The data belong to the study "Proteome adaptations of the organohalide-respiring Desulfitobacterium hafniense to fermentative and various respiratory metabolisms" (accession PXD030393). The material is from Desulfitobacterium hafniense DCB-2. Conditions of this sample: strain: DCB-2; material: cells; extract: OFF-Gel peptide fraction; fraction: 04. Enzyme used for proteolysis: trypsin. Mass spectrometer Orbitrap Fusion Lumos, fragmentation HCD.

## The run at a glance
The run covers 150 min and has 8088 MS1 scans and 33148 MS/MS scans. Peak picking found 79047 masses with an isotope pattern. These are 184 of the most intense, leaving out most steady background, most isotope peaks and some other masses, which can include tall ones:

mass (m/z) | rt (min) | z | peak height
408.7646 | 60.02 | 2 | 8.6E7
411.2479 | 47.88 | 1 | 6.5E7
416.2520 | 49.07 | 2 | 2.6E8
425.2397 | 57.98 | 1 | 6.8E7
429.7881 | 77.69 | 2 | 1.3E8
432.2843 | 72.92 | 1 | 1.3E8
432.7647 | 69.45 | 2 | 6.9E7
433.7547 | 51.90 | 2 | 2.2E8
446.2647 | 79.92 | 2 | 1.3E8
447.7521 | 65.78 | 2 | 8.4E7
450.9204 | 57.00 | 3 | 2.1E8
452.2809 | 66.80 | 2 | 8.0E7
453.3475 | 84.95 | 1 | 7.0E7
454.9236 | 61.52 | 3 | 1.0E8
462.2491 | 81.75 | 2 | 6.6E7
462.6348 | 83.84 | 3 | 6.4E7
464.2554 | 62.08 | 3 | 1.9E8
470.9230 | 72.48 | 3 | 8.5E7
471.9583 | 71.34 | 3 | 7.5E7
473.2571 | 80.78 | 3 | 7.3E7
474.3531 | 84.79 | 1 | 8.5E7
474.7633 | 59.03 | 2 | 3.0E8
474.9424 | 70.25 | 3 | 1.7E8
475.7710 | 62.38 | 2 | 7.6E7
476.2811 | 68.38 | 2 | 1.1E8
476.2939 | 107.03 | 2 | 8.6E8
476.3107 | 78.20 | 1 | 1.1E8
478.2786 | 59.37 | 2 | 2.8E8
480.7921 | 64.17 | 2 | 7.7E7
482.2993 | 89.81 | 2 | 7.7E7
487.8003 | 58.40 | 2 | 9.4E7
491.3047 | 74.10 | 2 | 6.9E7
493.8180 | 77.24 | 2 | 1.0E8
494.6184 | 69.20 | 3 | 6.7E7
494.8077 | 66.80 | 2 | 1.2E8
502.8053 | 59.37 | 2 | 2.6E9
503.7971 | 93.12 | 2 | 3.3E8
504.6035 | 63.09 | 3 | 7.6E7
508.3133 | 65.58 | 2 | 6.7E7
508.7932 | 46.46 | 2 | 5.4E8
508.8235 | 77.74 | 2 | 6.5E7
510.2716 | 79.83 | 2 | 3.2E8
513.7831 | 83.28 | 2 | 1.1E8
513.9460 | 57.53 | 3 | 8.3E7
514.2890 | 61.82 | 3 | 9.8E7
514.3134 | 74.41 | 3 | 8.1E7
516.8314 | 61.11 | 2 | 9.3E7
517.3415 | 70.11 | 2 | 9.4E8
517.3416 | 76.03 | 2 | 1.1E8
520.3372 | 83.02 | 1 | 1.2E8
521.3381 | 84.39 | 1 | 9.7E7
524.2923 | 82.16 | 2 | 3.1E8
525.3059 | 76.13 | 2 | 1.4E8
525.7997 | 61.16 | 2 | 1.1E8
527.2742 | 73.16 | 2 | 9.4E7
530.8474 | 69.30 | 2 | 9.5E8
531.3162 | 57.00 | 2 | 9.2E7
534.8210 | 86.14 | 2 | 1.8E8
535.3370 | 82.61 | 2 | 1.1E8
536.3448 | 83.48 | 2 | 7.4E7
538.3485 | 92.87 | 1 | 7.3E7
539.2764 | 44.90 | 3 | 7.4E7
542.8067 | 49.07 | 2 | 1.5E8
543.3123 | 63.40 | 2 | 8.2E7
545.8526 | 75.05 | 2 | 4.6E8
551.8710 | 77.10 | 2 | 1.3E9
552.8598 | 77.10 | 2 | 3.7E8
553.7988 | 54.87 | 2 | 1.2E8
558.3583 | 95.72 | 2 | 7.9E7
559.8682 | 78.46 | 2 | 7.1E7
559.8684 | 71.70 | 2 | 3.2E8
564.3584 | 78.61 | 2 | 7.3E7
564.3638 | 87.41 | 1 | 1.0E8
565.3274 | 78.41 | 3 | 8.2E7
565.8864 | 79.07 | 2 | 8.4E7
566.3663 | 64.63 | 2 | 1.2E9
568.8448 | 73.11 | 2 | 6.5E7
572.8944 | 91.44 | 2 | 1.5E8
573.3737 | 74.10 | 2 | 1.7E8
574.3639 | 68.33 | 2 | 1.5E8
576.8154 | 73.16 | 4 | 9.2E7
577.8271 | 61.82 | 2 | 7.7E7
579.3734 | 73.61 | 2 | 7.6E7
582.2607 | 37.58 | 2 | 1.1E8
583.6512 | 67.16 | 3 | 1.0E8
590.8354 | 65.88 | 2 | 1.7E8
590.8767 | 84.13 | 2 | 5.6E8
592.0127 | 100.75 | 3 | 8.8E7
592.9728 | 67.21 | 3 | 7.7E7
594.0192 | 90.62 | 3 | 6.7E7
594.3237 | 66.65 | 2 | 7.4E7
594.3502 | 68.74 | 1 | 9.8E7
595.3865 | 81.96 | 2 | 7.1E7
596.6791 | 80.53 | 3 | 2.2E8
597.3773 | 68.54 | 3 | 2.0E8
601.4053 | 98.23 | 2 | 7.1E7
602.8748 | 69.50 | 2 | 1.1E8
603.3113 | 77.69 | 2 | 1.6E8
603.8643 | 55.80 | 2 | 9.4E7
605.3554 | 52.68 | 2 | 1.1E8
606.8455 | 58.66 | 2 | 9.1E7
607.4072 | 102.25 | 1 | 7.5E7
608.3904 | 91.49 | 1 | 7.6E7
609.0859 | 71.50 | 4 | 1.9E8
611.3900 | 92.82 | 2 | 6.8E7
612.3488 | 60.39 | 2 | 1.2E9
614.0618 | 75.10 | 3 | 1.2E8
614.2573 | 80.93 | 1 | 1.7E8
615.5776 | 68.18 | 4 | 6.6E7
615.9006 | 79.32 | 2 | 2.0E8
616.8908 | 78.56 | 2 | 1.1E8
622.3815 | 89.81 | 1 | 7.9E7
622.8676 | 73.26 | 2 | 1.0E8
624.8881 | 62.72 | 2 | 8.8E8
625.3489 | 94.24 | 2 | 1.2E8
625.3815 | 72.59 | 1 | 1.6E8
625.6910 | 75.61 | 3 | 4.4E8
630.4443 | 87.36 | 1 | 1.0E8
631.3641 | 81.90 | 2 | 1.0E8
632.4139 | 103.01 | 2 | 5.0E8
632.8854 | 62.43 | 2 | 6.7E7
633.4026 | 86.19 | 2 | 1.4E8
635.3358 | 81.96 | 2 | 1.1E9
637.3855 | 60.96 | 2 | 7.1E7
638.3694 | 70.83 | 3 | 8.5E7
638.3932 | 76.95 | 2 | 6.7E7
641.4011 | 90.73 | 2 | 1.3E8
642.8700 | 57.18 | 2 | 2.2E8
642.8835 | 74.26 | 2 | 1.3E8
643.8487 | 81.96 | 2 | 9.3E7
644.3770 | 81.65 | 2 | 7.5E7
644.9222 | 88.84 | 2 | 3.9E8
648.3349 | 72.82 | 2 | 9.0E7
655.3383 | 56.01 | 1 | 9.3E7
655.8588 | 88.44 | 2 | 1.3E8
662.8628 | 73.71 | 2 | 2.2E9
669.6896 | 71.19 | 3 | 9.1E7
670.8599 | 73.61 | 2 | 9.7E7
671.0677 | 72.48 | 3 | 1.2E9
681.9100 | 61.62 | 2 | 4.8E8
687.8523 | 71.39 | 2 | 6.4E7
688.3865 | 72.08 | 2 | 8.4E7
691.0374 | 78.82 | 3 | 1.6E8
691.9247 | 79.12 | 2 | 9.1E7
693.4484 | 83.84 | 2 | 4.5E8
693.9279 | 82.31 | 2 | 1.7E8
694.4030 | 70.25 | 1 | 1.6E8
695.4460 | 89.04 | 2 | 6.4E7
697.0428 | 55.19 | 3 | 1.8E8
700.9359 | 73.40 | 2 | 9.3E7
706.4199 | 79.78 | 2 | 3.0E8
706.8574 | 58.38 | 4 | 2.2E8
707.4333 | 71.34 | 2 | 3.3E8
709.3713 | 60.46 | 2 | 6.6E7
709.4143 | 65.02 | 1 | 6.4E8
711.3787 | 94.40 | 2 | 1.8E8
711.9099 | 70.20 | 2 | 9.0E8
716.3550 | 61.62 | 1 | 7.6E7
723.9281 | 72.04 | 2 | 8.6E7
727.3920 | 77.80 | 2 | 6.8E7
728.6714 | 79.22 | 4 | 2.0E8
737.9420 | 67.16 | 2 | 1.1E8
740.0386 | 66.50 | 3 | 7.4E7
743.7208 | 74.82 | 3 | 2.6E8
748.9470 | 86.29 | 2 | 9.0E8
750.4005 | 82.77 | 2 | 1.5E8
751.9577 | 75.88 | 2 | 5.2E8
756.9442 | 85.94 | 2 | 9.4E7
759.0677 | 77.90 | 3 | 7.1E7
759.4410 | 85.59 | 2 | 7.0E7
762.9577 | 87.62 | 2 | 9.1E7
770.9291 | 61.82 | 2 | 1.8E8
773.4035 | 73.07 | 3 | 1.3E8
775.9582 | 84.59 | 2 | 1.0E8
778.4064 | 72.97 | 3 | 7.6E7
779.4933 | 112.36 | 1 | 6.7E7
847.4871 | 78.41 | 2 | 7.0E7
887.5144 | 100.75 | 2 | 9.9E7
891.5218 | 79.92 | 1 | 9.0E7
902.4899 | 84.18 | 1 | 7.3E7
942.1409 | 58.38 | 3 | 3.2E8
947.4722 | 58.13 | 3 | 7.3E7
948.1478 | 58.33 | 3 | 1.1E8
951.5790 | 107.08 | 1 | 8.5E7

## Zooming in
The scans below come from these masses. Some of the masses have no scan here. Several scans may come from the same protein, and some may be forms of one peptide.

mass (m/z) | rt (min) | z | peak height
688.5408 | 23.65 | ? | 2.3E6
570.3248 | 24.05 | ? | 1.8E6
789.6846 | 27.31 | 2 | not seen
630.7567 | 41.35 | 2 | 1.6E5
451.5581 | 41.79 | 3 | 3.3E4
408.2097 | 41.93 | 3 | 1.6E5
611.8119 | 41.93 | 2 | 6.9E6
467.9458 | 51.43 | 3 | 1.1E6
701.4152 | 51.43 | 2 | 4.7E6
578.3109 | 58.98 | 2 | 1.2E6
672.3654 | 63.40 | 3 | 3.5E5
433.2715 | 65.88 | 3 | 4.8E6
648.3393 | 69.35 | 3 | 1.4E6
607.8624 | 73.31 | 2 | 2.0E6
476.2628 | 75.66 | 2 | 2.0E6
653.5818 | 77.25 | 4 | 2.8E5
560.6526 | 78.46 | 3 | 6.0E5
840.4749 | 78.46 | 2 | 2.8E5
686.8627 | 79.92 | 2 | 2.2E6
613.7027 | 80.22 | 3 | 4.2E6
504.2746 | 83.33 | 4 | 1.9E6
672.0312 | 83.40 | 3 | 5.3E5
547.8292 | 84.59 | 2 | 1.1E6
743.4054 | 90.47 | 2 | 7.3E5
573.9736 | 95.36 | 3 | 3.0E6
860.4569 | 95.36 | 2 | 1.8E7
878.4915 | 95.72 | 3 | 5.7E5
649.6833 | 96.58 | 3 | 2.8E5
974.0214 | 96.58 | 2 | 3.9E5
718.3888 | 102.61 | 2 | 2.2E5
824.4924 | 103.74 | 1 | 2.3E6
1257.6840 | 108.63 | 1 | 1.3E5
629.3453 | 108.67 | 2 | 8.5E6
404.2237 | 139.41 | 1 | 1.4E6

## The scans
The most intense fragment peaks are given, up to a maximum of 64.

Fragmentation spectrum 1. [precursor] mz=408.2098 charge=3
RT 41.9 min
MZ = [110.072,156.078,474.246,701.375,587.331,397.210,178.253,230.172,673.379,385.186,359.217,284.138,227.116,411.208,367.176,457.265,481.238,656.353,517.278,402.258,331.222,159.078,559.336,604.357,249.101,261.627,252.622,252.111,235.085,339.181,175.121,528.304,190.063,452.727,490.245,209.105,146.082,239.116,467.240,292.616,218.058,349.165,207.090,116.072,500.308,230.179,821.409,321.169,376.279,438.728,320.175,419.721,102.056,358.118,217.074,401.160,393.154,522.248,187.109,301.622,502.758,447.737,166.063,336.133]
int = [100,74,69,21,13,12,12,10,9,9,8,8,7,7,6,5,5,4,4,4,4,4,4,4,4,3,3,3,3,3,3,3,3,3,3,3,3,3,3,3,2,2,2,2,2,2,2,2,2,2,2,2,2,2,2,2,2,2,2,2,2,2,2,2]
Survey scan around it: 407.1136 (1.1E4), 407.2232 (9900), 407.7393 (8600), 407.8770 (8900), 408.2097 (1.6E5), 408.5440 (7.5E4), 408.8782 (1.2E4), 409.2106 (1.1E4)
First choice: [TMT6plex]-EDLNHTGAH - 99%
From: Tryptophan synthase beta chain (trpB, B8FVH6)
Assignments: {"156.078": "y1", "227.116": "y2", "284.138": "y3", "385.186": "y4", "522.248": "y5", "261.627": "y5^2+", "359.217": "b1", "474.246": "b2", "587.331": "b3", "701.375": "b4", "419.721": "b5^2+", "209.105": "y2-H2O", "367.176": "y4-H2O", "252.622": "y5-H2O^2+", "821.409": "b5-NH3", "411.208": "b5-NH3^2+", "490.245": "b7-NH3^2+", "331.222": "a1", "559.336": "a3", "673.379": "a4", "159.078": "internal-TG", "239.116": "internal-HT", "252.111": "internal-NH", "102.056": "immonium E", "110.072": "immonium H", "230.172": "whole tag"}

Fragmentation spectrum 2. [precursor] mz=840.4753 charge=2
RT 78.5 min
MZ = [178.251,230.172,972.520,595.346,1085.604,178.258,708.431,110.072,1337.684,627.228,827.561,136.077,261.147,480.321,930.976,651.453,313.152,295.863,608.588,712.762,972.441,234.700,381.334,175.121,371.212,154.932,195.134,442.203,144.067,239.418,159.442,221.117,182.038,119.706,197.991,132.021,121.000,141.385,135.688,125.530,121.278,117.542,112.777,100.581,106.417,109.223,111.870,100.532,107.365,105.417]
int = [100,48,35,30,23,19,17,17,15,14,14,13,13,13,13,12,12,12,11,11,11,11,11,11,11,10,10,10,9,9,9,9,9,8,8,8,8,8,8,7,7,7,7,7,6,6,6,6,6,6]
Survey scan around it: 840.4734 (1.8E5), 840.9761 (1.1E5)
First choice: [TMT6plex]-LHDIPNTVESAVR - 90%
From: Orotidine 5'-phosphate decarboxylase (pyrF, B8FT07)
Assignments: {"175.121": "y1", "972.520": "y9", "1085.604": "y10", "1337.684": "y12", "480.321": "b2", "595.346": "b3", "708.431": "b4", "313.152": "internal-PNT", "110.072": "immonium H", "230.172": "whole tag"}

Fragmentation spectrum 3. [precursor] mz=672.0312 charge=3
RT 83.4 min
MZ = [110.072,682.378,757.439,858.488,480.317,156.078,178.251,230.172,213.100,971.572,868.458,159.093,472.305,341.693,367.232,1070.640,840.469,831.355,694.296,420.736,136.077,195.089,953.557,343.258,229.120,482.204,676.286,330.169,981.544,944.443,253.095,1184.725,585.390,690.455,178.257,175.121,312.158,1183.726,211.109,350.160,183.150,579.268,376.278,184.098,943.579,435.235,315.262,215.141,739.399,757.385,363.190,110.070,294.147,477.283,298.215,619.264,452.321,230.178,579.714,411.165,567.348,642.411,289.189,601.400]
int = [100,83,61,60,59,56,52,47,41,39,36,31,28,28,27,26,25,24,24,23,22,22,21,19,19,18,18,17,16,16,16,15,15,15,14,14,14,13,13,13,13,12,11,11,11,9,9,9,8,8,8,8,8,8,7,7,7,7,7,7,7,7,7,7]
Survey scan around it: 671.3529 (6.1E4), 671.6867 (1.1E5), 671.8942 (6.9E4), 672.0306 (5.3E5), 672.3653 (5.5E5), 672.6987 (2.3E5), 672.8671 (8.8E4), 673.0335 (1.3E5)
First choice: [TMT6plex]-IEIGDTLVIHDTGAHGH - 99%
From: Diaminopimelate decarboxylase (lysA, B8G0D4)
Assignments: {"156.078": "y1", "213.100": "y2", "350.160": "y3", "579.268": "y6", "694.296": "y7", "831.355": "y8", "944.443": "y9", "343.258": "b1", "472.305": "b2", "585.390": "b3", "642.411": "b4", "757.439": "b5", "858.488": "b6", "971.572": "b7", "1070.640": "b8", "1183.726": "b9", "195.089": "y2-H2O", "676.286": "y7-H2O", "840.469": "b6-H2O", "953.557": "b7-H2O", "315.262": "a1", "943.579": "a7", "215.141": "internal-TL", "253.095": "internal-HD", "312.158": "internal-DTL-H2O", "330.169": "internal-DTL", "411.165": "internal-HDTG", "110.072": "immonium H", "230.172": "whole tag", "1184.725": "b9 iso1"}

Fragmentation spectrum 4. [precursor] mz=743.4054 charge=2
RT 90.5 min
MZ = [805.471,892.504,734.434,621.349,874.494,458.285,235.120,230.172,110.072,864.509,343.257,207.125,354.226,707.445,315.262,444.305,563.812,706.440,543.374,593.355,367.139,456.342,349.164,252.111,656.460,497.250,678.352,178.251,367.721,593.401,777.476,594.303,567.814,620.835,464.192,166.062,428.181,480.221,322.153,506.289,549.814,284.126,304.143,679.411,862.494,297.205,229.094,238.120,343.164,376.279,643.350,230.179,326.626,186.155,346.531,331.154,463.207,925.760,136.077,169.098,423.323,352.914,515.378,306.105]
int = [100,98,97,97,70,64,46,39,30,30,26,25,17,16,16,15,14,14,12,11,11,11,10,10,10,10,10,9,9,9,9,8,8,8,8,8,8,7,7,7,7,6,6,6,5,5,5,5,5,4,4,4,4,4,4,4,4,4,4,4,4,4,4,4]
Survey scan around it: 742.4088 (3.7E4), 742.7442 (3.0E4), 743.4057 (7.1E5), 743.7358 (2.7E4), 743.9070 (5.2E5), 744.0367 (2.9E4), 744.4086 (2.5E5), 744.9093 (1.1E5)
First choice: [TMT6plex]-LDYLASPHNNL - 99%
From: NADH-quinone oxidoreductase subunit D (nuoD, Q24UB8)
Assignments: {"497.250": "y4", "594.303": "y5", "343.257": "b1", "458.285": "b2", "621.349": "b3", "734.434": "b4", "805.471": "b5", "892.504": "b6", "563.812": "b8^2+", "620.835": "b9^2+", "343.164": "y3-NH3", "480.221": "y4-NH3", "874.494": "b6-H2O", "315.262": "a1", "593.355": "a3", "706.440": "a4", "777.476": "a5", "864.509": "a6", "207.125": "internal-PH-CO", "229.094": "internal-NN", "235.120": "internal-PH", "252.111": "internal-HN", "304.143": "internal-SPH-H2O", "322.153": "internal-SPH", "349.164": "internal-PHN", "463.207": "internal-PHNN", "110.072": "immonium H", "136.077": "immonium Y", "230.172": "whole tag"}

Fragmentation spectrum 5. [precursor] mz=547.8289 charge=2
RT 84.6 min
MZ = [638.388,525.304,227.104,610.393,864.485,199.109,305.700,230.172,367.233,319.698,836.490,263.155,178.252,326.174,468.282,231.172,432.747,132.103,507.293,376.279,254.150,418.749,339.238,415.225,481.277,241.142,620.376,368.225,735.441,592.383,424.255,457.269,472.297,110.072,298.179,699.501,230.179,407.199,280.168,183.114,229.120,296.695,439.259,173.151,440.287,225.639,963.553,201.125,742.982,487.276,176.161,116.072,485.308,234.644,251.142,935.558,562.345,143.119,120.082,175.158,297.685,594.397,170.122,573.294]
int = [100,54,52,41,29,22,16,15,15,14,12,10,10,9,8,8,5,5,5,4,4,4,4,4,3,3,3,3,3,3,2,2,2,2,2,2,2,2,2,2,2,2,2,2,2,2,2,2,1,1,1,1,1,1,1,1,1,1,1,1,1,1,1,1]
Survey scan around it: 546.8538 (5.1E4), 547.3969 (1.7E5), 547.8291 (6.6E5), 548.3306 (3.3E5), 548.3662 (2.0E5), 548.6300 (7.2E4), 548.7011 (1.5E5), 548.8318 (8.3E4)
First choice: [TMT6plex]-HTGLPEVL - 99%
From: Diaminopimelate decarboxylase (lysA, B8G0D4)
Assignments: {"132.103": "y1", "231.172": "y2", "457.269": "y4", "367.233": "b1", "468.282": "b2", "525.304": "b3", "638.388": "b4", "319.698": "b4^2+", "735.441": "b5", "368.225": "b5^2+", "864.485": "b6", "432.747": "b6^2+", "963.553": "b7", "439.259": "y4-H2O", "507.293": "b3-H2O", "620.376": "b4-H2O", "339.238": "a1", "440.287": "a2", "610.393": "a4", "836.490": "a6", "935.558": "a7", "199.109": "internal-PE-CO", "201.125": "internal-EV-CO", "227.104": "internal-PE", "229.120": "internal-EV", "326.174": "internal-PEV", "110.072": "immonium H", "230.172": "whole tag"}

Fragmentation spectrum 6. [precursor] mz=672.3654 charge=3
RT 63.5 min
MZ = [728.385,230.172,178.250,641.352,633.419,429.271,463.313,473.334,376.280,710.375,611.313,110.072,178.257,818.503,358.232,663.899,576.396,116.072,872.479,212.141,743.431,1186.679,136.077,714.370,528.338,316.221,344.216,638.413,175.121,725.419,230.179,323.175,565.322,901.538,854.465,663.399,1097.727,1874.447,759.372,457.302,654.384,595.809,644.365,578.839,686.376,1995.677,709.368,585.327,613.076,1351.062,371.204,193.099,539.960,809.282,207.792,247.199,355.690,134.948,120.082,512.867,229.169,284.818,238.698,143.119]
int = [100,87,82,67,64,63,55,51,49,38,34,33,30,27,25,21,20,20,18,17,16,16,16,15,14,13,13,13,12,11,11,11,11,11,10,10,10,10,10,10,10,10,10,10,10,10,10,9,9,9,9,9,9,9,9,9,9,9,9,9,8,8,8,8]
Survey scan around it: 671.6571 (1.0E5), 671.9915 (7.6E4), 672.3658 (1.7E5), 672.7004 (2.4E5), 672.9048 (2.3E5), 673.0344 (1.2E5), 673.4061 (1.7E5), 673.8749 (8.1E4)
First choice: [TMT6plex]-QAPDSPPQM[Oxidation]GQGISK[TMT6plex] - 99%
From: Aromatic acid exporter family member 1 (Dhaf_2854, B8FXF8)
Assignments: {"376.280": "y1", "463.313": "y2", "576.396": "y3", "633.419": "y4", "818.503": "y6", "358.232": "b1", "429.271": "b2", "641.352": "b4", "728.385": "b5", "901.538": "y7-CH4SO", "710.375": "b5-H2O", "323.175": "internal-PPQ", "230.172": "whole tag"}

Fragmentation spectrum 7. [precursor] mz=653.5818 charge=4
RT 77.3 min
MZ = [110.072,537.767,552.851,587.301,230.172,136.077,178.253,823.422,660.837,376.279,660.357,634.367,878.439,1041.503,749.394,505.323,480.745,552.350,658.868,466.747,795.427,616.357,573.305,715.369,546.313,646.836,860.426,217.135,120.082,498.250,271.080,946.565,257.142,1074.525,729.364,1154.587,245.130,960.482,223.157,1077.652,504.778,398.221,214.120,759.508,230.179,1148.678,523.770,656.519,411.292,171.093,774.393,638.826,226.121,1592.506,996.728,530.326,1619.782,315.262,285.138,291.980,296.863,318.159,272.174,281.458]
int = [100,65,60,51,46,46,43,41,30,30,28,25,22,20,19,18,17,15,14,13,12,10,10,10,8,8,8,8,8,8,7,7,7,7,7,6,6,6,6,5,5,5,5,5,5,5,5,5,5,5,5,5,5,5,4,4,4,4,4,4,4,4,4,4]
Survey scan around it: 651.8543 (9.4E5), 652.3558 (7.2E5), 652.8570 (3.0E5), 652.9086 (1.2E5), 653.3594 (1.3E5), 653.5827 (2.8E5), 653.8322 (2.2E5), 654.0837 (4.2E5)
First choice: [TMT6plex]-QTSNYHNVFHLYEDEEK[TMT6plex] - 99%
From: Transposase (Dhaf_1931, B8FR56)
Assignments: {"376.279": "y1", "505.323": "y2", "634.367": "y3", "749.394": "y4", "878.439": "y5", "1041.503": "y6", "1154.587": "y7", "546.313": "b3", "660.357": "b4", "823.422": "b5", "960.482": "b6", "480.745": "b6^2+", "1074.525": "b7", "537.767": "b7^2+", "587.301": "b8^2+", "660.837": "b9^2+", "729.364": "b10^2+", "616.357": "y3-H2O", "860.426": "y5-H2O", "795.427": "a5", "214.120": "internal-NV", "257.142": "internal-FH-CO", "285.138": "internal-FH", "398.221": "internal-FHL", "498.250": "internal-HNVF", "110.072": "immonium H", "120.082": "immonium F", "136.077": "immonium Y", "230.172": "whole tag"}

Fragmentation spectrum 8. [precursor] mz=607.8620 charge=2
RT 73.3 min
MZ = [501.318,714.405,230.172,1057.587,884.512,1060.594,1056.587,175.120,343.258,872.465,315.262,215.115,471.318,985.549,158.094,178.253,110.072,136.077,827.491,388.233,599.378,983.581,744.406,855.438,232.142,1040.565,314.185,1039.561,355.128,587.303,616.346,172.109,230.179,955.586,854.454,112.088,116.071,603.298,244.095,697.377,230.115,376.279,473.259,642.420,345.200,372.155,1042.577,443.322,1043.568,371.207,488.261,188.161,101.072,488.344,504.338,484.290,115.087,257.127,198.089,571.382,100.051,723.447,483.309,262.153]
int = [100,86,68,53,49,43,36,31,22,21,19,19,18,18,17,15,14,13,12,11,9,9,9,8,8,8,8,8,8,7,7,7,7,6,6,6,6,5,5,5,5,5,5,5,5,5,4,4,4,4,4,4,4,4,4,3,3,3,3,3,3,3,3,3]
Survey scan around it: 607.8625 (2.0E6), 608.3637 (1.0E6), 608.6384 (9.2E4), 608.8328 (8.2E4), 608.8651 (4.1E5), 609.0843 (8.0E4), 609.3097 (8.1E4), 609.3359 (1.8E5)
First choice: [TMT6plex]-LQQDLGVGR - 99%
From: Orotidine 5'-phosphate decarboxylase (pyrF, B8FT07)
Assignments: {"175.120": "y1", "232.142": "y2", "388.233": "y4", "501.318": "y5", "616.346": "y6", "744.406": "y7", "872.465": "y8", "343.258": "b1", "471.318": "b2", "599.378": "b3", "714.405": "b4", "827.491": "b5", "884.512": "b6", "983.581": "b7", "158.094": "y1-NH3", "215.115": "y2-NH3", "314.185": "y3-NH3", "371.207": "y4-NH3", "484.290": "y5-NH3", "854.454": "y8-H2O", "855.438": "y8-NH3", "697.377": "b4-NH3", "315.262": "a1", "443.322": "a2", "571.382": "a3", "955.586": "a7", "244.095": "internal-QD", "257.127": "internal-QQ", "372.155": "internal-QQD", "101.072": "immonium Q", "112.088": "immonium R-NH3", "230.172": "whole tag"}

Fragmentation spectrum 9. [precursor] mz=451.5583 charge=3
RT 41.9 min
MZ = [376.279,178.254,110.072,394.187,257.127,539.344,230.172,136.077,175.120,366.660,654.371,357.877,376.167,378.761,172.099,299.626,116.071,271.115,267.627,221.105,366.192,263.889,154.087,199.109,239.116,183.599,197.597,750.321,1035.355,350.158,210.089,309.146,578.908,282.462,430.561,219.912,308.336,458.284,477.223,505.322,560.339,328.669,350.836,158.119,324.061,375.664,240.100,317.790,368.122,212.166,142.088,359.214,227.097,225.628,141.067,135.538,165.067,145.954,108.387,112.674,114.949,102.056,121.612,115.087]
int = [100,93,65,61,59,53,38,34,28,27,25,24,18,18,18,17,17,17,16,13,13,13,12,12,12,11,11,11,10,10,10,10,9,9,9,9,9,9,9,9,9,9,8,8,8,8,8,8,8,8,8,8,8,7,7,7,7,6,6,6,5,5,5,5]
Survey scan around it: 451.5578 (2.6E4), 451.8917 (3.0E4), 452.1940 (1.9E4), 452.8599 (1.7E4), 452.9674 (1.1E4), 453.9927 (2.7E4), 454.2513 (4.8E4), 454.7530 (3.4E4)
First choice: none found

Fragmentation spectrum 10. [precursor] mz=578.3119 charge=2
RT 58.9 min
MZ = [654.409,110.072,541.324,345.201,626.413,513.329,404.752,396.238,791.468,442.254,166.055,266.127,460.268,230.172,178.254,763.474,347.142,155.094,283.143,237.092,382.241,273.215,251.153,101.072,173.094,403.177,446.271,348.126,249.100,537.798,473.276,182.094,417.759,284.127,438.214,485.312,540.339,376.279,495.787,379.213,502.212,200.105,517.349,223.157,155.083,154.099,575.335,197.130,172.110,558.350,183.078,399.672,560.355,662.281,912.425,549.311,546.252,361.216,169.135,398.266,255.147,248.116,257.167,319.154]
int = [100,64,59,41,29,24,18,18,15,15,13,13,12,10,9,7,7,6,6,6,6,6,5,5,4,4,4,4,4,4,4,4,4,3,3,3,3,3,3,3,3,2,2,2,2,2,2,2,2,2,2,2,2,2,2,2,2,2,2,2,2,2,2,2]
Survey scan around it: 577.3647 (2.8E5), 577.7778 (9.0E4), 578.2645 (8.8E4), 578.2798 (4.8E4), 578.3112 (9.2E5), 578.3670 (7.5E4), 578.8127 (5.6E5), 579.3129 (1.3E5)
First choice: [TMT6plex]-DPVLHQAM[Oxidation] - 99%
From: Transposase (Dhaf_1931, B8FR56)
Assignments: {"166.055": "y1", "237.092": "y2", "502.212": "y4", "345.201": "b1", "442.254": "b2", "541.324": "b3", "654.409": "b4", "791.468": "b5", "396.238": "b5^2+", "460.268": "b6^2+", "495.787": "b7^2+", "173.094": "y2-CH4SO", "347.142": "y3-H2O", "348.126": "y3-NH3", "438.214": "y4-CH4SO", "513.329": "a3", "626.413": "a4", "763.474": "a5", "169.135": "internal-PV-CO", "172.110": "internal-QA-CO", "197.130": "internal-PV", "200.105": "internal-QA", "223.157": "internal-LH-CO", "251.153": "internal-LH", "266.127": "internal-HQ", "379.213": "internal-LHQ", "575.335": "internal-PVLHQ", "101.072": "immonium Q", "110.072": "immonium H", "230.172": "whole tag"}

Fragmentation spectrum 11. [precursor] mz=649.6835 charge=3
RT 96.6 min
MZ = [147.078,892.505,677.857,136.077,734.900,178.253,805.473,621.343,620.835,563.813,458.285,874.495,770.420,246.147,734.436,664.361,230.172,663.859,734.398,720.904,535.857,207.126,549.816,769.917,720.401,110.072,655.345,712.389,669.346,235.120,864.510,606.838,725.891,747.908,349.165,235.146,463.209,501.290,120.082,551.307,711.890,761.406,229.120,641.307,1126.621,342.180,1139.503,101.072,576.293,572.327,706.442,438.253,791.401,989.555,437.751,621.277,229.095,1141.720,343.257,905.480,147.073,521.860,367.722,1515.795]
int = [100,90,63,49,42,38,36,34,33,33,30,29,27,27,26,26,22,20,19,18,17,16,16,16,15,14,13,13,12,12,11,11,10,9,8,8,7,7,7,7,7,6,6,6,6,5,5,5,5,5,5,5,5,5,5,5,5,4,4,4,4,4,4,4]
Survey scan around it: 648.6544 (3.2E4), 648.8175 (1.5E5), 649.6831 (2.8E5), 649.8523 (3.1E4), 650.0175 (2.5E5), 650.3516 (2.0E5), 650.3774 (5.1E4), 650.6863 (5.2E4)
Compared with scan 4, this peptide measures about 461.23 Da heavier. Shared peaks include that scan's b1, b2, b4, b5, b6, b8^2+ and b9^2+.
First choice: [TMT6plex]-LDYLASPHNNLAYVQ - 99%
From: NADH-quinone oxidoreductase subunit D (nuoD, Q24UB8)
Assignments: {"147.078": "y1", "246.147": "y2", "343.257": "b1", "458.285": "b2", "734.436": "b4", "805.473": "b5", "892.505": "b6", "989.555": "b7", "1126.621": "b8", "563.813": "b8^2+", "620.835": "b9^2+", "677.857": "b10^2+", "734.398": "b11^2+", "769.917": "b12^2+", "229.120": "y2-NH3", "874.495": "b6-H2O", "669.346": "b10-NH3^2+", "725.891": "b11-NH3^2+", "761.406": "b12-NH3^2+", "706.442": "a4", "864.510": "a6", "207.126": "internal-PH-CO", "229.095": "internal-NN", "235.120": "internal-PH", "342.180": "internal-NNL", "349.165": "internal-PHN", "463.209": "internal-PHNN", "576.293": "internal-PHNNL", "101.072": "immonium Q", "110.072": "immonium H", "136.077": "immonium Y", "230.172": "whole tag", "621.343": "b9^2+ iso1", "770.420": "b12^2+ iso1"}

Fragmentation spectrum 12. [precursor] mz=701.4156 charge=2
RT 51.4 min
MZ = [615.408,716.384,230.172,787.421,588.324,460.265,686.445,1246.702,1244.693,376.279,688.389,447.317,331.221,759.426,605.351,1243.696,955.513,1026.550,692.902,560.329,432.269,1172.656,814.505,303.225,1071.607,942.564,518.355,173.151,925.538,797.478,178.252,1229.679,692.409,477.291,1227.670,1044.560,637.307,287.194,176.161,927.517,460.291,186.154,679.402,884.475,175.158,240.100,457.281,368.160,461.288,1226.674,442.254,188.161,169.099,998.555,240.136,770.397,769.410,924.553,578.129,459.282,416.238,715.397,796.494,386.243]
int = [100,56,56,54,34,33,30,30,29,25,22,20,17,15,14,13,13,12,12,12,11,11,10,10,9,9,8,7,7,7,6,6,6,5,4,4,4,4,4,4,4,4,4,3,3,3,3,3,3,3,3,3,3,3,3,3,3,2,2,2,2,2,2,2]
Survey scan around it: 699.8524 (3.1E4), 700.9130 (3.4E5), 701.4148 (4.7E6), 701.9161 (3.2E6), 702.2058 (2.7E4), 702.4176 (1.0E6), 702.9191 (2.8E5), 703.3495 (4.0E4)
First choice: [TMT6plex]-TEQQAPAAK[TMT6plex] - 99%
From: Uncharacterized protein (Dhaf_0246, B8G0P5)
Assignments: {"376.279": "y1", "447.317": "y2", "518.355": "y3", "615.408": "y4", "686.445": "y5", "814.505": "y6", "942.564": "y7", "1071.607": "y8", "331.221": "b1", "460.265": "b2", "588.324": "b3", "716.384": "b4", "787.421": "b5", "884.475": "b6", "955.513": "b7", "1026.550": "b8", "797.478": "y6-NH3", "925.538": "y7-NH3", "442.254": "b2-H2O", "769.410": "b5-H2O", "770.397": "b5-NH3", "303.225": "a1", "432.269": "a2", "560.329": "a3", "688.389": "a4", "759.426": "a5", "927.517": "a7", "998.555": "a8", "692.409": "prec-H2O^2+", "692.902": "prec-NH3^2+", "169.099": "internal-AP", "240.136": "internal-APA", "230.172": "whole tag"}

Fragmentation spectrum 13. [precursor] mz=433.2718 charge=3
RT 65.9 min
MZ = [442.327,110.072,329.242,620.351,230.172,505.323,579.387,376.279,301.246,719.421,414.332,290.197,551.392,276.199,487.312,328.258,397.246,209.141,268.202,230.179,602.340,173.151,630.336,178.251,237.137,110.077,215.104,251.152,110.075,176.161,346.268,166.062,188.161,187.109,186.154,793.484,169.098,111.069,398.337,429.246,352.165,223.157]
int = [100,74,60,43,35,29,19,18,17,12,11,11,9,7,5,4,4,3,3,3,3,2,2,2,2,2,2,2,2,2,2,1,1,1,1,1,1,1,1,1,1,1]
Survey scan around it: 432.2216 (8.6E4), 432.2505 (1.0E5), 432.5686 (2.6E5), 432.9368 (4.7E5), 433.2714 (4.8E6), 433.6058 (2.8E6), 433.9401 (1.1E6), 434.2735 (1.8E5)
First choice: [TMT6plex]-VIHVDEK[TMT6plex] - 99%
From: RNA binding S1 domain protein (Dhaf_0142, B8FZC7)
Assignments: {"376.279": "y1", "505.323": "y2", "620.351": "y3", "719.421": "y4", "329.242": "b1", "442.327": "b2", "579.387": "b3", "290.197": "b3^2+", "793.484": "b5", "397.246": "b5^2+", "487.312": "y2-H2O", "602.340": "y3-H2O", "301.246": "a1", "414.332": "a2", "551.392": "a3", "187.109": "internal-VD-CO", "209.141": "internal-HV-CO", "215.104": "internal-VD", "223.157": "internal-IH-CO", "237.137": "internal-HV", "251.152": "internal-IH", "352.165": "internal-HVD", "110.072": "immonium H", "230.172": "whole tag"}

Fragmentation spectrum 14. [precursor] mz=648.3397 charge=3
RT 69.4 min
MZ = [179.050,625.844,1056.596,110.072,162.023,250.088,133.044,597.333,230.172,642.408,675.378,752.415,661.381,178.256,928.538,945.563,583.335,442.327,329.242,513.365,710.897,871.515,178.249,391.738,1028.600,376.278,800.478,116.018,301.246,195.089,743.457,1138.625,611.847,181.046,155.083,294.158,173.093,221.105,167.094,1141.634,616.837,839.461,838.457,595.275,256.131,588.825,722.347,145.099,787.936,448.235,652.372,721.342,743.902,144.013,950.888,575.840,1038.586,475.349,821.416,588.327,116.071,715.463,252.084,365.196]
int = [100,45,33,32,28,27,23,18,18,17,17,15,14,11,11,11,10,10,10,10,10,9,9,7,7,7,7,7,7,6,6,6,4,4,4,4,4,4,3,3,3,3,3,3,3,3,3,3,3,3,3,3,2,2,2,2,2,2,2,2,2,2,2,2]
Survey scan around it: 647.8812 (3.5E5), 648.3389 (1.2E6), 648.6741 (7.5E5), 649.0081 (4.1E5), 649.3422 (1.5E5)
First choice: [TMT6plex]-VIAETGAGQHGVATATAC[Carbamidomethyl] - 99%
From: Tryptophan synthase beta chain (trpB, B8FVH6)
Assignments: {"179.050": "y1", "250.088": "y2", "329.242": "b1", "442.327": "b2", "513.365": "b3", "642.408": "b4", "743.457": "b5", "800.478": "b6", "871.515": "b7", "928.538": "b8", "1056.596": "b9", "597.333": "b10^2+", "625.844": "b11^2+", "675.378": "b12^2+", "710.897": "b13^2+", "1038.586": "b9-H2O", "588.327": "b10-H2O^2+", "588.825": "b10-NH3^2+", "616.837": "b11-H2O^2+", "752.415": "b14-H2O^2+", "787.936": "b15-H2O^2+", "838.457": "b16-H2O^2+", "301.246": "a1", "715.463": "a5", "1028.600": "a9", "145.099": "internal-AT-CO", "155.083": "internal-AT-H2O", "167.094": "internal-HG-CO", "173.093": "internal-AT", "195.089": "internal-HG", "294.158": "internal-HGV", "365.196": "internal-HGVA", "110.072": "immonium H", "133.044": "immonium C(cam)", "230.172": "whole tag"}

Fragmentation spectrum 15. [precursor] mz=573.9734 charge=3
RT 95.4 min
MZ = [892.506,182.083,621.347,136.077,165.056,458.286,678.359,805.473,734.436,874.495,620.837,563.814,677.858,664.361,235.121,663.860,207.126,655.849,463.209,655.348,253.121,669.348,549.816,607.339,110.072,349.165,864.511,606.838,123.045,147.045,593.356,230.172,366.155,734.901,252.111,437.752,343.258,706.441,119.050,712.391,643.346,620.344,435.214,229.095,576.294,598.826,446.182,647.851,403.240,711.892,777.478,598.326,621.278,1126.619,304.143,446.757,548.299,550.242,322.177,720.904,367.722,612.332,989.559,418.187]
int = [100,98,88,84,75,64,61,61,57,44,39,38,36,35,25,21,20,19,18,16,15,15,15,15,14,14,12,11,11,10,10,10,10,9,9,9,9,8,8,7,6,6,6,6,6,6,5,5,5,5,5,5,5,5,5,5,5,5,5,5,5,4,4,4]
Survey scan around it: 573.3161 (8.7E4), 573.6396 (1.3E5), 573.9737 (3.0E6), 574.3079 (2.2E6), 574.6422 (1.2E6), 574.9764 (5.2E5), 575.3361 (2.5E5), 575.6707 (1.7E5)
Relative to scan 11, this peptide measures about 227.13 Da lighter. Recurring here: that scan's b4, b5, b6, b7, b8, b8^2+, b9^2+ and b10^2+.
First choice: [TMT6plex]-LDYLASPHNNLAY - 99%
From: NADH-quinone oxidoreductase subunit D (nuoD, Q24UB8)
Assignments: {"182.083": "y1", "253.121": "y2", "343.258": "b1", "458.286": "b2", "621.347": "b3", "734.436": "b4", "805.473": "b5", "892.506": "b6", "989.559": "b7", "1126.619": "b8", "563.814": "b8^2+", "620.837": "b9^2+", "677.858": "b10^2+", "874.495": "b6-H2O", "669.348": "b10-NH3^2+", "593.356": "a3", "706.441": "a4", "777.478": "a5", "864.511": "a6", "207.126": "internal-PH-CO", "229.095": "internal-NN", "235.121": "internal-PH", "252.111": "internal-HN", "349.165": "internal-PHN", "366.155": "internal-HNN", "463.209": "internal-PHNN", "576.294": "internal-PHNNL", "110.072": "immonium H", "136.077": "immonium Y", "230.172": "whole tag"}

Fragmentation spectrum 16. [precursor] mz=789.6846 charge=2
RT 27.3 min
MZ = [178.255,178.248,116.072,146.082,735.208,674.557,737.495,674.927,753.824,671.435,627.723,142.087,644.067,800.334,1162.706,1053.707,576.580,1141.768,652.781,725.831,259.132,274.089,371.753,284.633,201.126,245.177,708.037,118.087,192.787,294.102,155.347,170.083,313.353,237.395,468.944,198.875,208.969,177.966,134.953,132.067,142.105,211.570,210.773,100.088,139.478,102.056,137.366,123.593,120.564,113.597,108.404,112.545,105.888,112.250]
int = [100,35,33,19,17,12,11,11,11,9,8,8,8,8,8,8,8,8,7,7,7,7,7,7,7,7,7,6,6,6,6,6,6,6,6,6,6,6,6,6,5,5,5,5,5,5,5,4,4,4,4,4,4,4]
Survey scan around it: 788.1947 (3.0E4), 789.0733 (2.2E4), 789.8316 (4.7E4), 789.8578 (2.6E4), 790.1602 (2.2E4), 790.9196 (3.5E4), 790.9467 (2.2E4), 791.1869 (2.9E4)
First choice: no peptide assigned

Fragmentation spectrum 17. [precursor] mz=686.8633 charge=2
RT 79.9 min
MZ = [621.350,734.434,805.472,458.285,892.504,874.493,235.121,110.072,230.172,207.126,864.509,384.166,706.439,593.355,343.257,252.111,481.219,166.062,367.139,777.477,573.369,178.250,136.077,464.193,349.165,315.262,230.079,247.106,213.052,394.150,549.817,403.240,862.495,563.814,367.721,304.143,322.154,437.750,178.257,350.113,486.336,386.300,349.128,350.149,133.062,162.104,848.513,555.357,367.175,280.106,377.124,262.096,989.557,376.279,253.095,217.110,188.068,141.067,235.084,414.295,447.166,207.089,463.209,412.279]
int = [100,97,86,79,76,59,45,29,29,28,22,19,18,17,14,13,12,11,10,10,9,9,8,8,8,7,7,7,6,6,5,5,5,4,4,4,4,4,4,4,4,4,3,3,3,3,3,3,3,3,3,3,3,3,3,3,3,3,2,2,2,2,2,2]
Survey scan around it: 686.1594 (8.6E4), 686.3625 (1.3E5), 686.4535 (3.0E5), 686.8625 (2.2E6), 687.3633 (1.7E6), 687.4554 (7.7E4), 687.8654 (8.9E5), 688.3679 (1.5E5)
Compared with scan 4, this peptide measures about 113.08 Da lighter. Shared peaks include that scan's b1, b2, b3, b4, b5, b6 and b8^2+. Shifted by that mass: scan 4's y4 to 384.166 (y3 here), y5 to 481.219 (y4 here).
First choice: [TMT6plex]-LDYLASPHNN - 99%
From: NADH-quinone oxidoreductase subunit D (nuoD, Q24UB8)
Assignments: {"133.062": "y1", "247.106": "y2", "384.166": "y3", "481.219": "y4", "343.257": "b1", "458.285": "b2", "621.350": "b3", "734.434": "b4", "805.472": "b5", "892.504": "b6", "989.557": "b7", "563.814": "b8^2+", "230.079": "y2-NH3", "367.139": "y3-NH3", "463.209": "y4-H2O", "464.193": "y4-NH3", "874.493": "b6-H2O", "315.262": "a1", "593.355": "a3", "706.439": "a4", "777.477": "a5", "864.509": "a6", "207.126": "internal-PH-CO", "235.121": "internal-PH", "252.111": "internal-HN", "304.143": "internal-SPH-H2O", "322.154": "internal-SPH", "349.165": "internal-PHN", "110.072": "immonium H", "136.077": "immonium Y", "230.172": "whole tag"}

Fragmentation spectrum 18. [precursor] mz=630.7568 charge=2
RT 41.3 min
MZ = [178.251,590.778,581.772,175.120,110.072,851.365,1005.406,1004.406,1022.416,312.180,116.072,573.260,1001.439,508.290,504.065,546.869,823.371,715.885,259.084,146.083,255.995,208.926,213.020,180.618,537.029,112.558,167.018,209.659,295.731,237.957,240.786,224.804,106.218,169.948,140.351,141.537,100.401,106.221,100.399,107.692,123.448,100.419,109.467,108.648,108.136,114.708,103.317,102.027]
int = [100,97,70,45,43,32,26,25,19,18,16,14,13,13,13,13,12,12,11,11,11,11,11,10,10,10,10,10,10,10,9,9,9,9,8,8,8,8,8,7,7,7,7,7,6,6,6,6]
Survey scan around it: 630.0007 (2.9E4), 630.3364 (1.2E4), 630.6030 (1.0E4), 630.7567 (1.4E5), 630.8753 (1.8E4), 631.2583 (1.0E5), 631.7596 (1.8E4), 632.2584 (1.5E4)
First choice: no reliable match

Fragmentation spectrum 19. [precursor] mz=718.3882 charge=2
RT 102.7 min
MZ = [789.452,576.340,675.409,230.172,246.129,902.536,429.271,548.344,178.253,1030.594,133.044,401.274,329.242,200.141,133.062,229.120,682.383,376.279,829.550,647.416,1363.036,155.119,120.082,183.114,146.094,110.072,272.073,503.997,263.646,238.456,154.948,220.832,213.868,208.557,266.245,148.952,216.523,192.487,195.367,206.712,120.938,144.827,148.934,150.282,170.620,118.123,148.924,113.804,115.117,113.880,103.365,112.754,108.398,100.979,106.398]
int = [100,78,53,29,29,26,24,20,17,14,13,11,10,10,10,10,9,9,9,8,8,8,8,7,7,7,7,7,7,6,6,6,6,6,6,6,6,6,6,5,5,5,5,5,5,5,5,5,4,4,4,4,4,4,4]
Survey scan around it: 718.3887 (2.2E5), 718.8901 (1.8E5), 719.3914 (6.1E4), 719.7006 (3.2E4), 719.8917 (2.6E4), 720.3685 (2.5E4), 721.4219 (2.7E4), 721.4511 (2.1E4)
First choice: [TMT6plex]-AGAFVNLQC[Carbamidomethyl]LN - 99%
From: NADH-quinone oxidoreductase subunit D (nuoD, Q24UB8)
Assignments: {"133.062": "y1", "429.271": "b3", "576.340": "b4", "675.409": "b5", "789.452": "b6", "902.536": "b7", "1030.594": "b8", "229.120": "y2-NH3", "401.274": "a3", "548.344": "a4", "647.416": "a5", "120.082": "immonium F", "133.044": "immonium C(cam)", "230.172": "whole tag"}

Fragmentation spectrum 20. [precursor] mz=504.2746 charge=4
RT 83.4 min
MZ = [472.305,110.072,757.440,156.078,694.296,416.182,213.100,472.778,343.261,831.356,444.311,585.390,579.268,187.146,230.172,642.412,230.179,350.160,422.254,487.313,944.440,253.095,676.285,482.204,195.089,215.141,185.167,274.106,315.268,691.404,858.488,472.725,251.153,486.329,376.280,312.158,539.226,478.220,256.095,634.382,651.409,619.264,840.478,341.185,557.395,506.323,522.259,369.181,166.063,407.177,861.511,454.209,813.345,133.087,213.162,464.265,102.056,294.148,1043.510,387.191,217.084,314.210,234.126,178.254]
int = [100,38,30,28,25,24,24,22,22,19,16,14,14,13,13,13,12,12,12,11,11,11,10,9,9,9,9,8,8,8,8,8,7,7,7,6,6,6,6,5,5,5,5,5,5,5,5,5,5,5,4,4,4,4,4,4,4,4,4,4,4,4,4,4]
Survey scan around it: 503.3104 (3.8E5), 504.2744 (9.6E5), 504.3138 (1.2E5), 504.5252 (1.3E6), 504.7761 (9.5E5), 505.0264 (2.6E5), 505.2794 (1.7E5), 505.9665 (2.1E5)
The same neutral mass as scan 3, in a different charge state and at about the same time. Recurring here: scan 3's b6, y1, y2, y3, y6, y7, y8 and y9.
First choice: [TMT6plex]-IEIGDTLVIHDTGAHGH - 99%
From: Diaminopimelate decarboxylase (lysA, B8G0D4)
Assignments: {"156.078": "y1", "213.100": "y2", "350.160": "y3", "478.220": "y5", "579.268": "y6", "694.296": "y7", "831.356": "y8", "416.182": "y8^2+", "944.440": "y9", "472.725": "y9^2+", "1043.510": "y10", "522.259": "y10^2+", "343.261": "b1", "472.305": "b2", "585.390": "b3", "642.412": "b4", "757.440": "b5", "858.488": "b6", "195.089": "y2-H2O", "676.285": "y7-H2O", "813.345": "y8-H2O", "407.177": "y8-H2O^2+", "840.478": "b6-H2O", "444.311": "a2", "557.395": "a3", "185.167": "internal-LV-CO", "187.146": "internal-TL-CO", "213.162": "internal-LV", "215.141": "internal-TL", "217.084": "internal-DT", "251.153": "internal-IH", "253.095": "internal-HD", "256.095": "internal-GDT-H2O", "274.106": "internal-GDT", "314.210": "internal-TLV", "387.191": "internal-IGDT", "102.056": "immonium E", "110.072": "immonium H", "230.172": "whole tag"}

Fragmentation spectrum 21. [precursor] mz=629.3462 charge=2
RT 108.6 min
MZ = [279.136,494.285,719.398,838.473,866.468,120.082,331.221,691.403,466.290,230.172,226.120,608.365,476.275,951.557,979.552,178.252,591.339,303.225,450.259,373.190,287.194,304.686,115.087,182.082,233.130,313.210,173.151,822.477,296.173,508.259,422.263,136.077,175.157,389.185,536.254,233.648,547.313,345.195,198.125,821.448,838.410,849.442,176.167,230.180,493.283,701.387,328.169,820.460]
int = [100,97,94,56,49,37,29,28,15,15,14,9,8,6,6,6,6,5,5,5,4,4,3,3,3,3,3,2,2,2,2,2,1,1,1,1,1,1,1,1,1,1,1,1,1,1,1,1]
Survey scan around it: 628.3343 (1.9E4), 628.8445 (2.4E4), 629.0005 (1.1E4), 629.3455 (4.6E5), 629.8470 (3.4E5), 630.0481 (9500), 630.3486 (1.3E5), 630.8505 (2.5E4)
First choice: [TMT6plex]-TYPQFIPY - 99%
From: NADH-quinone oxidoreductase subunit D (nuoD, Q24UB8)
Assignments: {"182.082": "y1", "279.136": "y2", "331.221": "b1", "494.285": "b2", "591.339": "b3", "719.398": "b4", "866.468": "b5", "979.552": "b6", "476.275": "b2-H2O", "701.387": "b4-H2O", "849.442": "b5-NH3", "303.225": "a1", "466.290": "a2", "691.403": "a4", "838.473": "a5", "951.557": "a6", "198.125": "internal-PQ-CO", "226.120": "internal-PQ", "373.190": "internal-PQF", "389.185": "internal-YPQ", "536.254": "internal-YPQF", "120.082": "immonium F", "136.077": "immonium Y", "230.172": "whole tag"}

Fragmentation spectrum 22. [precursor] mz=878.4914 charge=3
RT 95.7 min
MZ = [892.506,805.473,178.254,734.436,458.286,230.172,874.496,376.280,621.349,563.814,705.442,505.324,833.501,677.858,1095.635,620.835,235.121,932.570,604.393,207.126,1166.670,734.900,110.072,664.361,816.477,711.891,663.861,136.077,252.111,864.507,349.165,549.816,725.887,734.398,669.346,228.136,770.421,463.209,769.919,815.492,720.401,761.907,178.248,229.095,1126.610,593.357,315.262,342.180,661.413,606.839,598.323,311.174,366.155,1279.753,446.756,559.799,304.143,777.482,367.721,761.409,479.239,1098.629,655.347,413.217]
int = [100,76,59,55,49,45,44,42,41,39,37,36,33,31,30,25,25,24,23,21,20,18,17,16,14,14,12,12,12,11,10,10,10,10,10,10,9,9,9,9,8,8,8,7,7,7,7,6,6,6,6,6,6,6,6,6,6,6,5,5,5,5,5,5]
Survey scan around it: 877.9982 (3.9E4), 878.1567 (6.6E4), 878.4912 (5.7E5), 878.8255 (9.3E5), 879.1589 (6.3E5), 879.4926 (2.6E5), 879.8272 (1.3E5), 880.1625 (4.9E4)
Relative to scan 11, this peptide measures about 686.42 Da heavier. Shared peaks include scan 11's b5, b6, b8, b8^2+, b9^2+, b10^2+, b11^2+ and b12^2+. Moved by the same mass: that scan's y1 to 833.501 (y5 here), y2 to 932.570 (y6 here).
First choice: [TMT6plex]-LDYLASPHNNLAYVQTVEK[TMT6plex] - 99%
From: NADH-quinone oxidoreductase subunit D (nuoD, Q24UB8)
Assignments: {"376.280": "y1", "505.324": "y2", "604.393": "y3", "705.442": "y4", "833.501": "y5", "932.570": "y6", "1095.635": "y7", "1166.670": "y8", "1279.753": "y9", "458.286": "b2", "621.349": "b3", "734.436": "b4", "805.473": "b5", "892.506": "b6", "1126.610": "b8", "563.814": "b8^2+", "620.835": "b9^2+", "677.858": "b10^2+", "734.398": "b11^2+", "769.919": "b12^2+", "815.492": "y5-H2O", "816.477": "y5-NH3", "874.496": "b6-H2O", "669.346": "b10-NH3^2+", "725.887": "b11-NH3^2+", "761.409": "b12-NH3^2+", "315.262": "a1", "593.357": "a3", "777.482": "a5", "864.507": "a6", "1098.629": "a8", "207.126": "internal-PH-CO", "228.136": "internal-NL", "229.095": "internal-NN", "235.121": "internal-PH", "252.111": "internal-HN", "342.180": "internal-NNL", "349.165": "internal-PHN", "366.155": "internal-HNN", "413.217": "internal-NNLA", "463.209": "internal-PHNN", "479.239": "internal-HNNL", "110.072": "immonium H", "136.077": "immonium Y", "230.172": "whole tag", "761.907": "b12-NH3^2+ iso1", "770.421": "b12^2+ iso1"}

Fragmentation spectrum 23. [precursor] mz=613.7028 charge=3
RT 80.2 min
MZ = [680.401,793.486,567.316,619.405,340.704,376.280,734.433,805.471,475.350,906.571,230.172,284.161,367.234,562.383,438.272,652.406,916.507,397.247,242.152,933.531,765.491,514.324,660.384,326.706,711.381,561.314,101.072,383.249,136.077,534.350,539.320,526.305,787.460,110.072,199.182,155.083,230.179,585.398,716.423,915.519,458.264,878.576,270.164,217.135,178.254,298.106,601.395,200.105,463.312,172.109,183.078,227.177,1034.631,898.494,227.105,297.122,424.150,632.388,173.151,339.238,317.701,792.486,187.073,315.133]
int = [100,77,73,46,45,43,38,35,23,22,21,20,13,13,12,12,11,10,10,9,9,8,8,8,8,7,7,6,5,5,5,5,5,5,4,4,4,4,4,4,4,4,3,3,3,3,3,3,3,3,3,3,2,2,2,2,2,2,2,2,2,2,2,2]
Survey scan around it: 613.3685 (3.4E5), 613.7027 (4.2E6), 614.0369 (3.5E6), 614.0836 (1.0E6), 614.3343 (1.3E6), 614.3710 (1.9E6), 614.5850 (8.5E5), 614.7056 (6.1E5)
First choice: [TMT6plex]-HAELLLQADGSVK[TMT6plex] - 99%
From: Diaminopimelate decarboxylase (lysA, B8G0D4)
Assignments: {"376.280": "y1", "475.350": "y2", "562.383": "y3", "619.405": "y4", "734.433": "y5", "805.471": "y6", "933.531": "y7", "367.234": "b1", "438.272": "b2", "567.316": "b3", "284.161": "b3^2+", "680.401": "b4", "340.704": "b4^2+", "793.486": "b5", "397.247": "b5^2+", "906.571": "b6", "1034.631": "b7", "601.395": "y4-H2O", "716.423": "y5-H2O", "787.460": "y6-H2O", "915.519": "y7-H2O", "916.507": "y7-NH3", "458.264": "y7-H2O^2+", "339.238": "a1", "539.320": "a3", "652.406": "a4", "765.491": "a5", "878.576": "a6", "172.109": "internal-QA-CO", "187.073": "internal-AD", "199.182": "internal-LL-CO", "200.105": "internal-QA", "227.177": "internal-LL", "242.152": "internal-LQ", "315.133": "internal-QAD", "101.072": "immonium Q", "110.072": "immonium H", "230.172": "whole tag"}

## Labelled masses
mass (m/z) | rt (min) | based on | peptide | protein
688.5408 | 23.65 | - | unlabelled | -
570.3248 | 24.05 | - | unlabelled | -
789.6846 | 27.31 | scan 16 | unlabelled | -
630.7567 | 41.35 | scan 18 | unlabelled | -
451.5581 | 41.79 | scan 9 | unlabelled | -
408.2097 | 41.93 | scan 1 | [TMT6plex]-EDLNHTGAH | trpB
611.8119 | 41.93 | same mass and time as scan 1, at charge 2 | [TMT6plex]-EDLNHTGAH | trpB
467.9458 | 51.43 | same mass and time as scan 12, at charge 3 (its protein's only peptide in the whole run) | [TMT6plex]-TEQQAPAAK[TMT6plex] | Uncharacterized protein (B8G0P5) (rests on one peptide)
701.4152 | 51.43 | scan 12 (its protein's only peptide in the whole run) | [TMT6plex]-TEQQAPAAK[TMT6plex] | Uncharacterized protein (B8G0P5) (rests on one peptide)
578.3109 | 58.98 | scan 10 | [TMT6plex]-DPVLHQAM[Oxidation] | Transposase (B8FR56)
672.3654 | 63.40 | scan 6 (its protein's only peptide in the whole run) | [TMT6plex]-QAPDSPPQM[Oxidation]GQGISK[TMT6plex] | Aromatic acid exporter family member 1 (B8FXF8) (rests on one peptide)
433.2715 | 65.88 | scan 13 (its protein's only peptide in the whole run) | [TMT6plex]-VIHVDEK[TMT6plex] | RNA binding S1 domain protein (B8FZC7) (rests on one peptide)
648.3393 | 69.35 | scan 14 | [TMT6plex]-VIAETGAGQHGVATATAC[Carbamidomethyl] | trpB
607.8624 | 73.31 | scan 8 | [TMT6plex]-LQQDLGVGR | pyrF
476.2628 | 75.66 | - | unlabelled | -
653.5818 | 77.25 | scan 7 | [TMT6plex]-QTSNYHNVFHLYEDEEK[TMT6plex] | Transposase (B8FR56)
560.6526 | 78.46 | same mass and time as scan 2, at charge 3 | [TMT6plex]-LHDIPNTVESAVR | pyrF
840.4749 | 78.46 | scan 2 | [TMT6plex]-LHDIPNTVESAVR | pyrF
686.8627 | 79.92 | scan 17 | [TMT6plex]-LDYLASPHNN | nuoD
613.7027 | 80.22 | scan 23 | [TMT6plex]-HAELLLQADGSVK[TMT6plex] | lysA
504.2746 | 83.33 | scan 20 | [TMT6plex]-IEIGDTLVIHDTGAHGH | lysA
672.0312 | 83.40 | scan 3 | [TMT6plex]-IEIGDTLVIHDTGAHGH | lysA
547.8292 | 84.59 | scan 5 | [TMT6plex]-HTGLPEVL | lysA
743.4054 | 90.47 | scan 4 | [TMT6plex]-LDYLASPHNNL | nuoD
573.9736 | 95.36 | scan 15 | [TMT6plex]-LDYLASPHNNLAY | nuoD
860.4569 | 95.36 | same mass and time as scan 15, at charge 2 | [TMT6plex]-LDYLASPHNNLAY | nuoD
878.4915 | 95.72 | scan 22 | [TMT6plex]-LDYLASPHNNLAYVQTVEK[TMT6plex] | nuoD
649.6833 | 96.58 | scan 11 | [TMT6plex]-LDYLASPHNNLAYVQ | nuoD
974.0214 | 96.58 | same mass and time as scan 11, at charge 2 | [TMT6plex]-LDYLASPHNNLAYVQ | nuoD
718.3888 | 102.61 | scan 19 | [TMT6plex]-AGAFVNLQC[Carbamidomethyl]LN | nuoD
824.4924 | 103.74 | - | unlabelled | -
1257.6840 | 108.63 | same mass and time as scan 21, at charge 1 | [TMT6plex]-TYPQFIPY | nuoD
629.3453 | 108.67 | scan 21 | [TMT6plex]-TYPQFIPY | nuoD
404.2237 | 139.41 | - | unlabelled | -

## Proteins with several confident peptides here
- Scans 1 and 14: 2 peptides of Tryptophan synthase beta chain (trpB, B8FVH6). These scans cover residues 85-93 and 113-130 of its 399 residues.
- Scans 2 and 8: 2 peptides of Orotidine 5'-phosphate decarboxylase (pyrF, B8FT07). These scans cover residues 71-83 and 140-148 of its 242 residues.
- Scans 3, 5, 20 and 23: 3 peptides of Diaminopimelate decarboxylase (lysA, B8G0D4). These scans cover residues 131-138, 356-372 and 384-396 of its 416 residues.
- Scans 4, 11, 15, 17, 19, 21 and 22: 7 peptides of NADH-quinone oxidoreductase subunit D (nuoD, Q24UB8). These scans cover residues 60-67, 71-89 and 333-343 of its 370 residues.
- Scans 7 and 10: 2 peptides of Transposase (Dhaf_1931, B8FR56). These scans cover residues 136-152 and 211-218 of its 308 residues.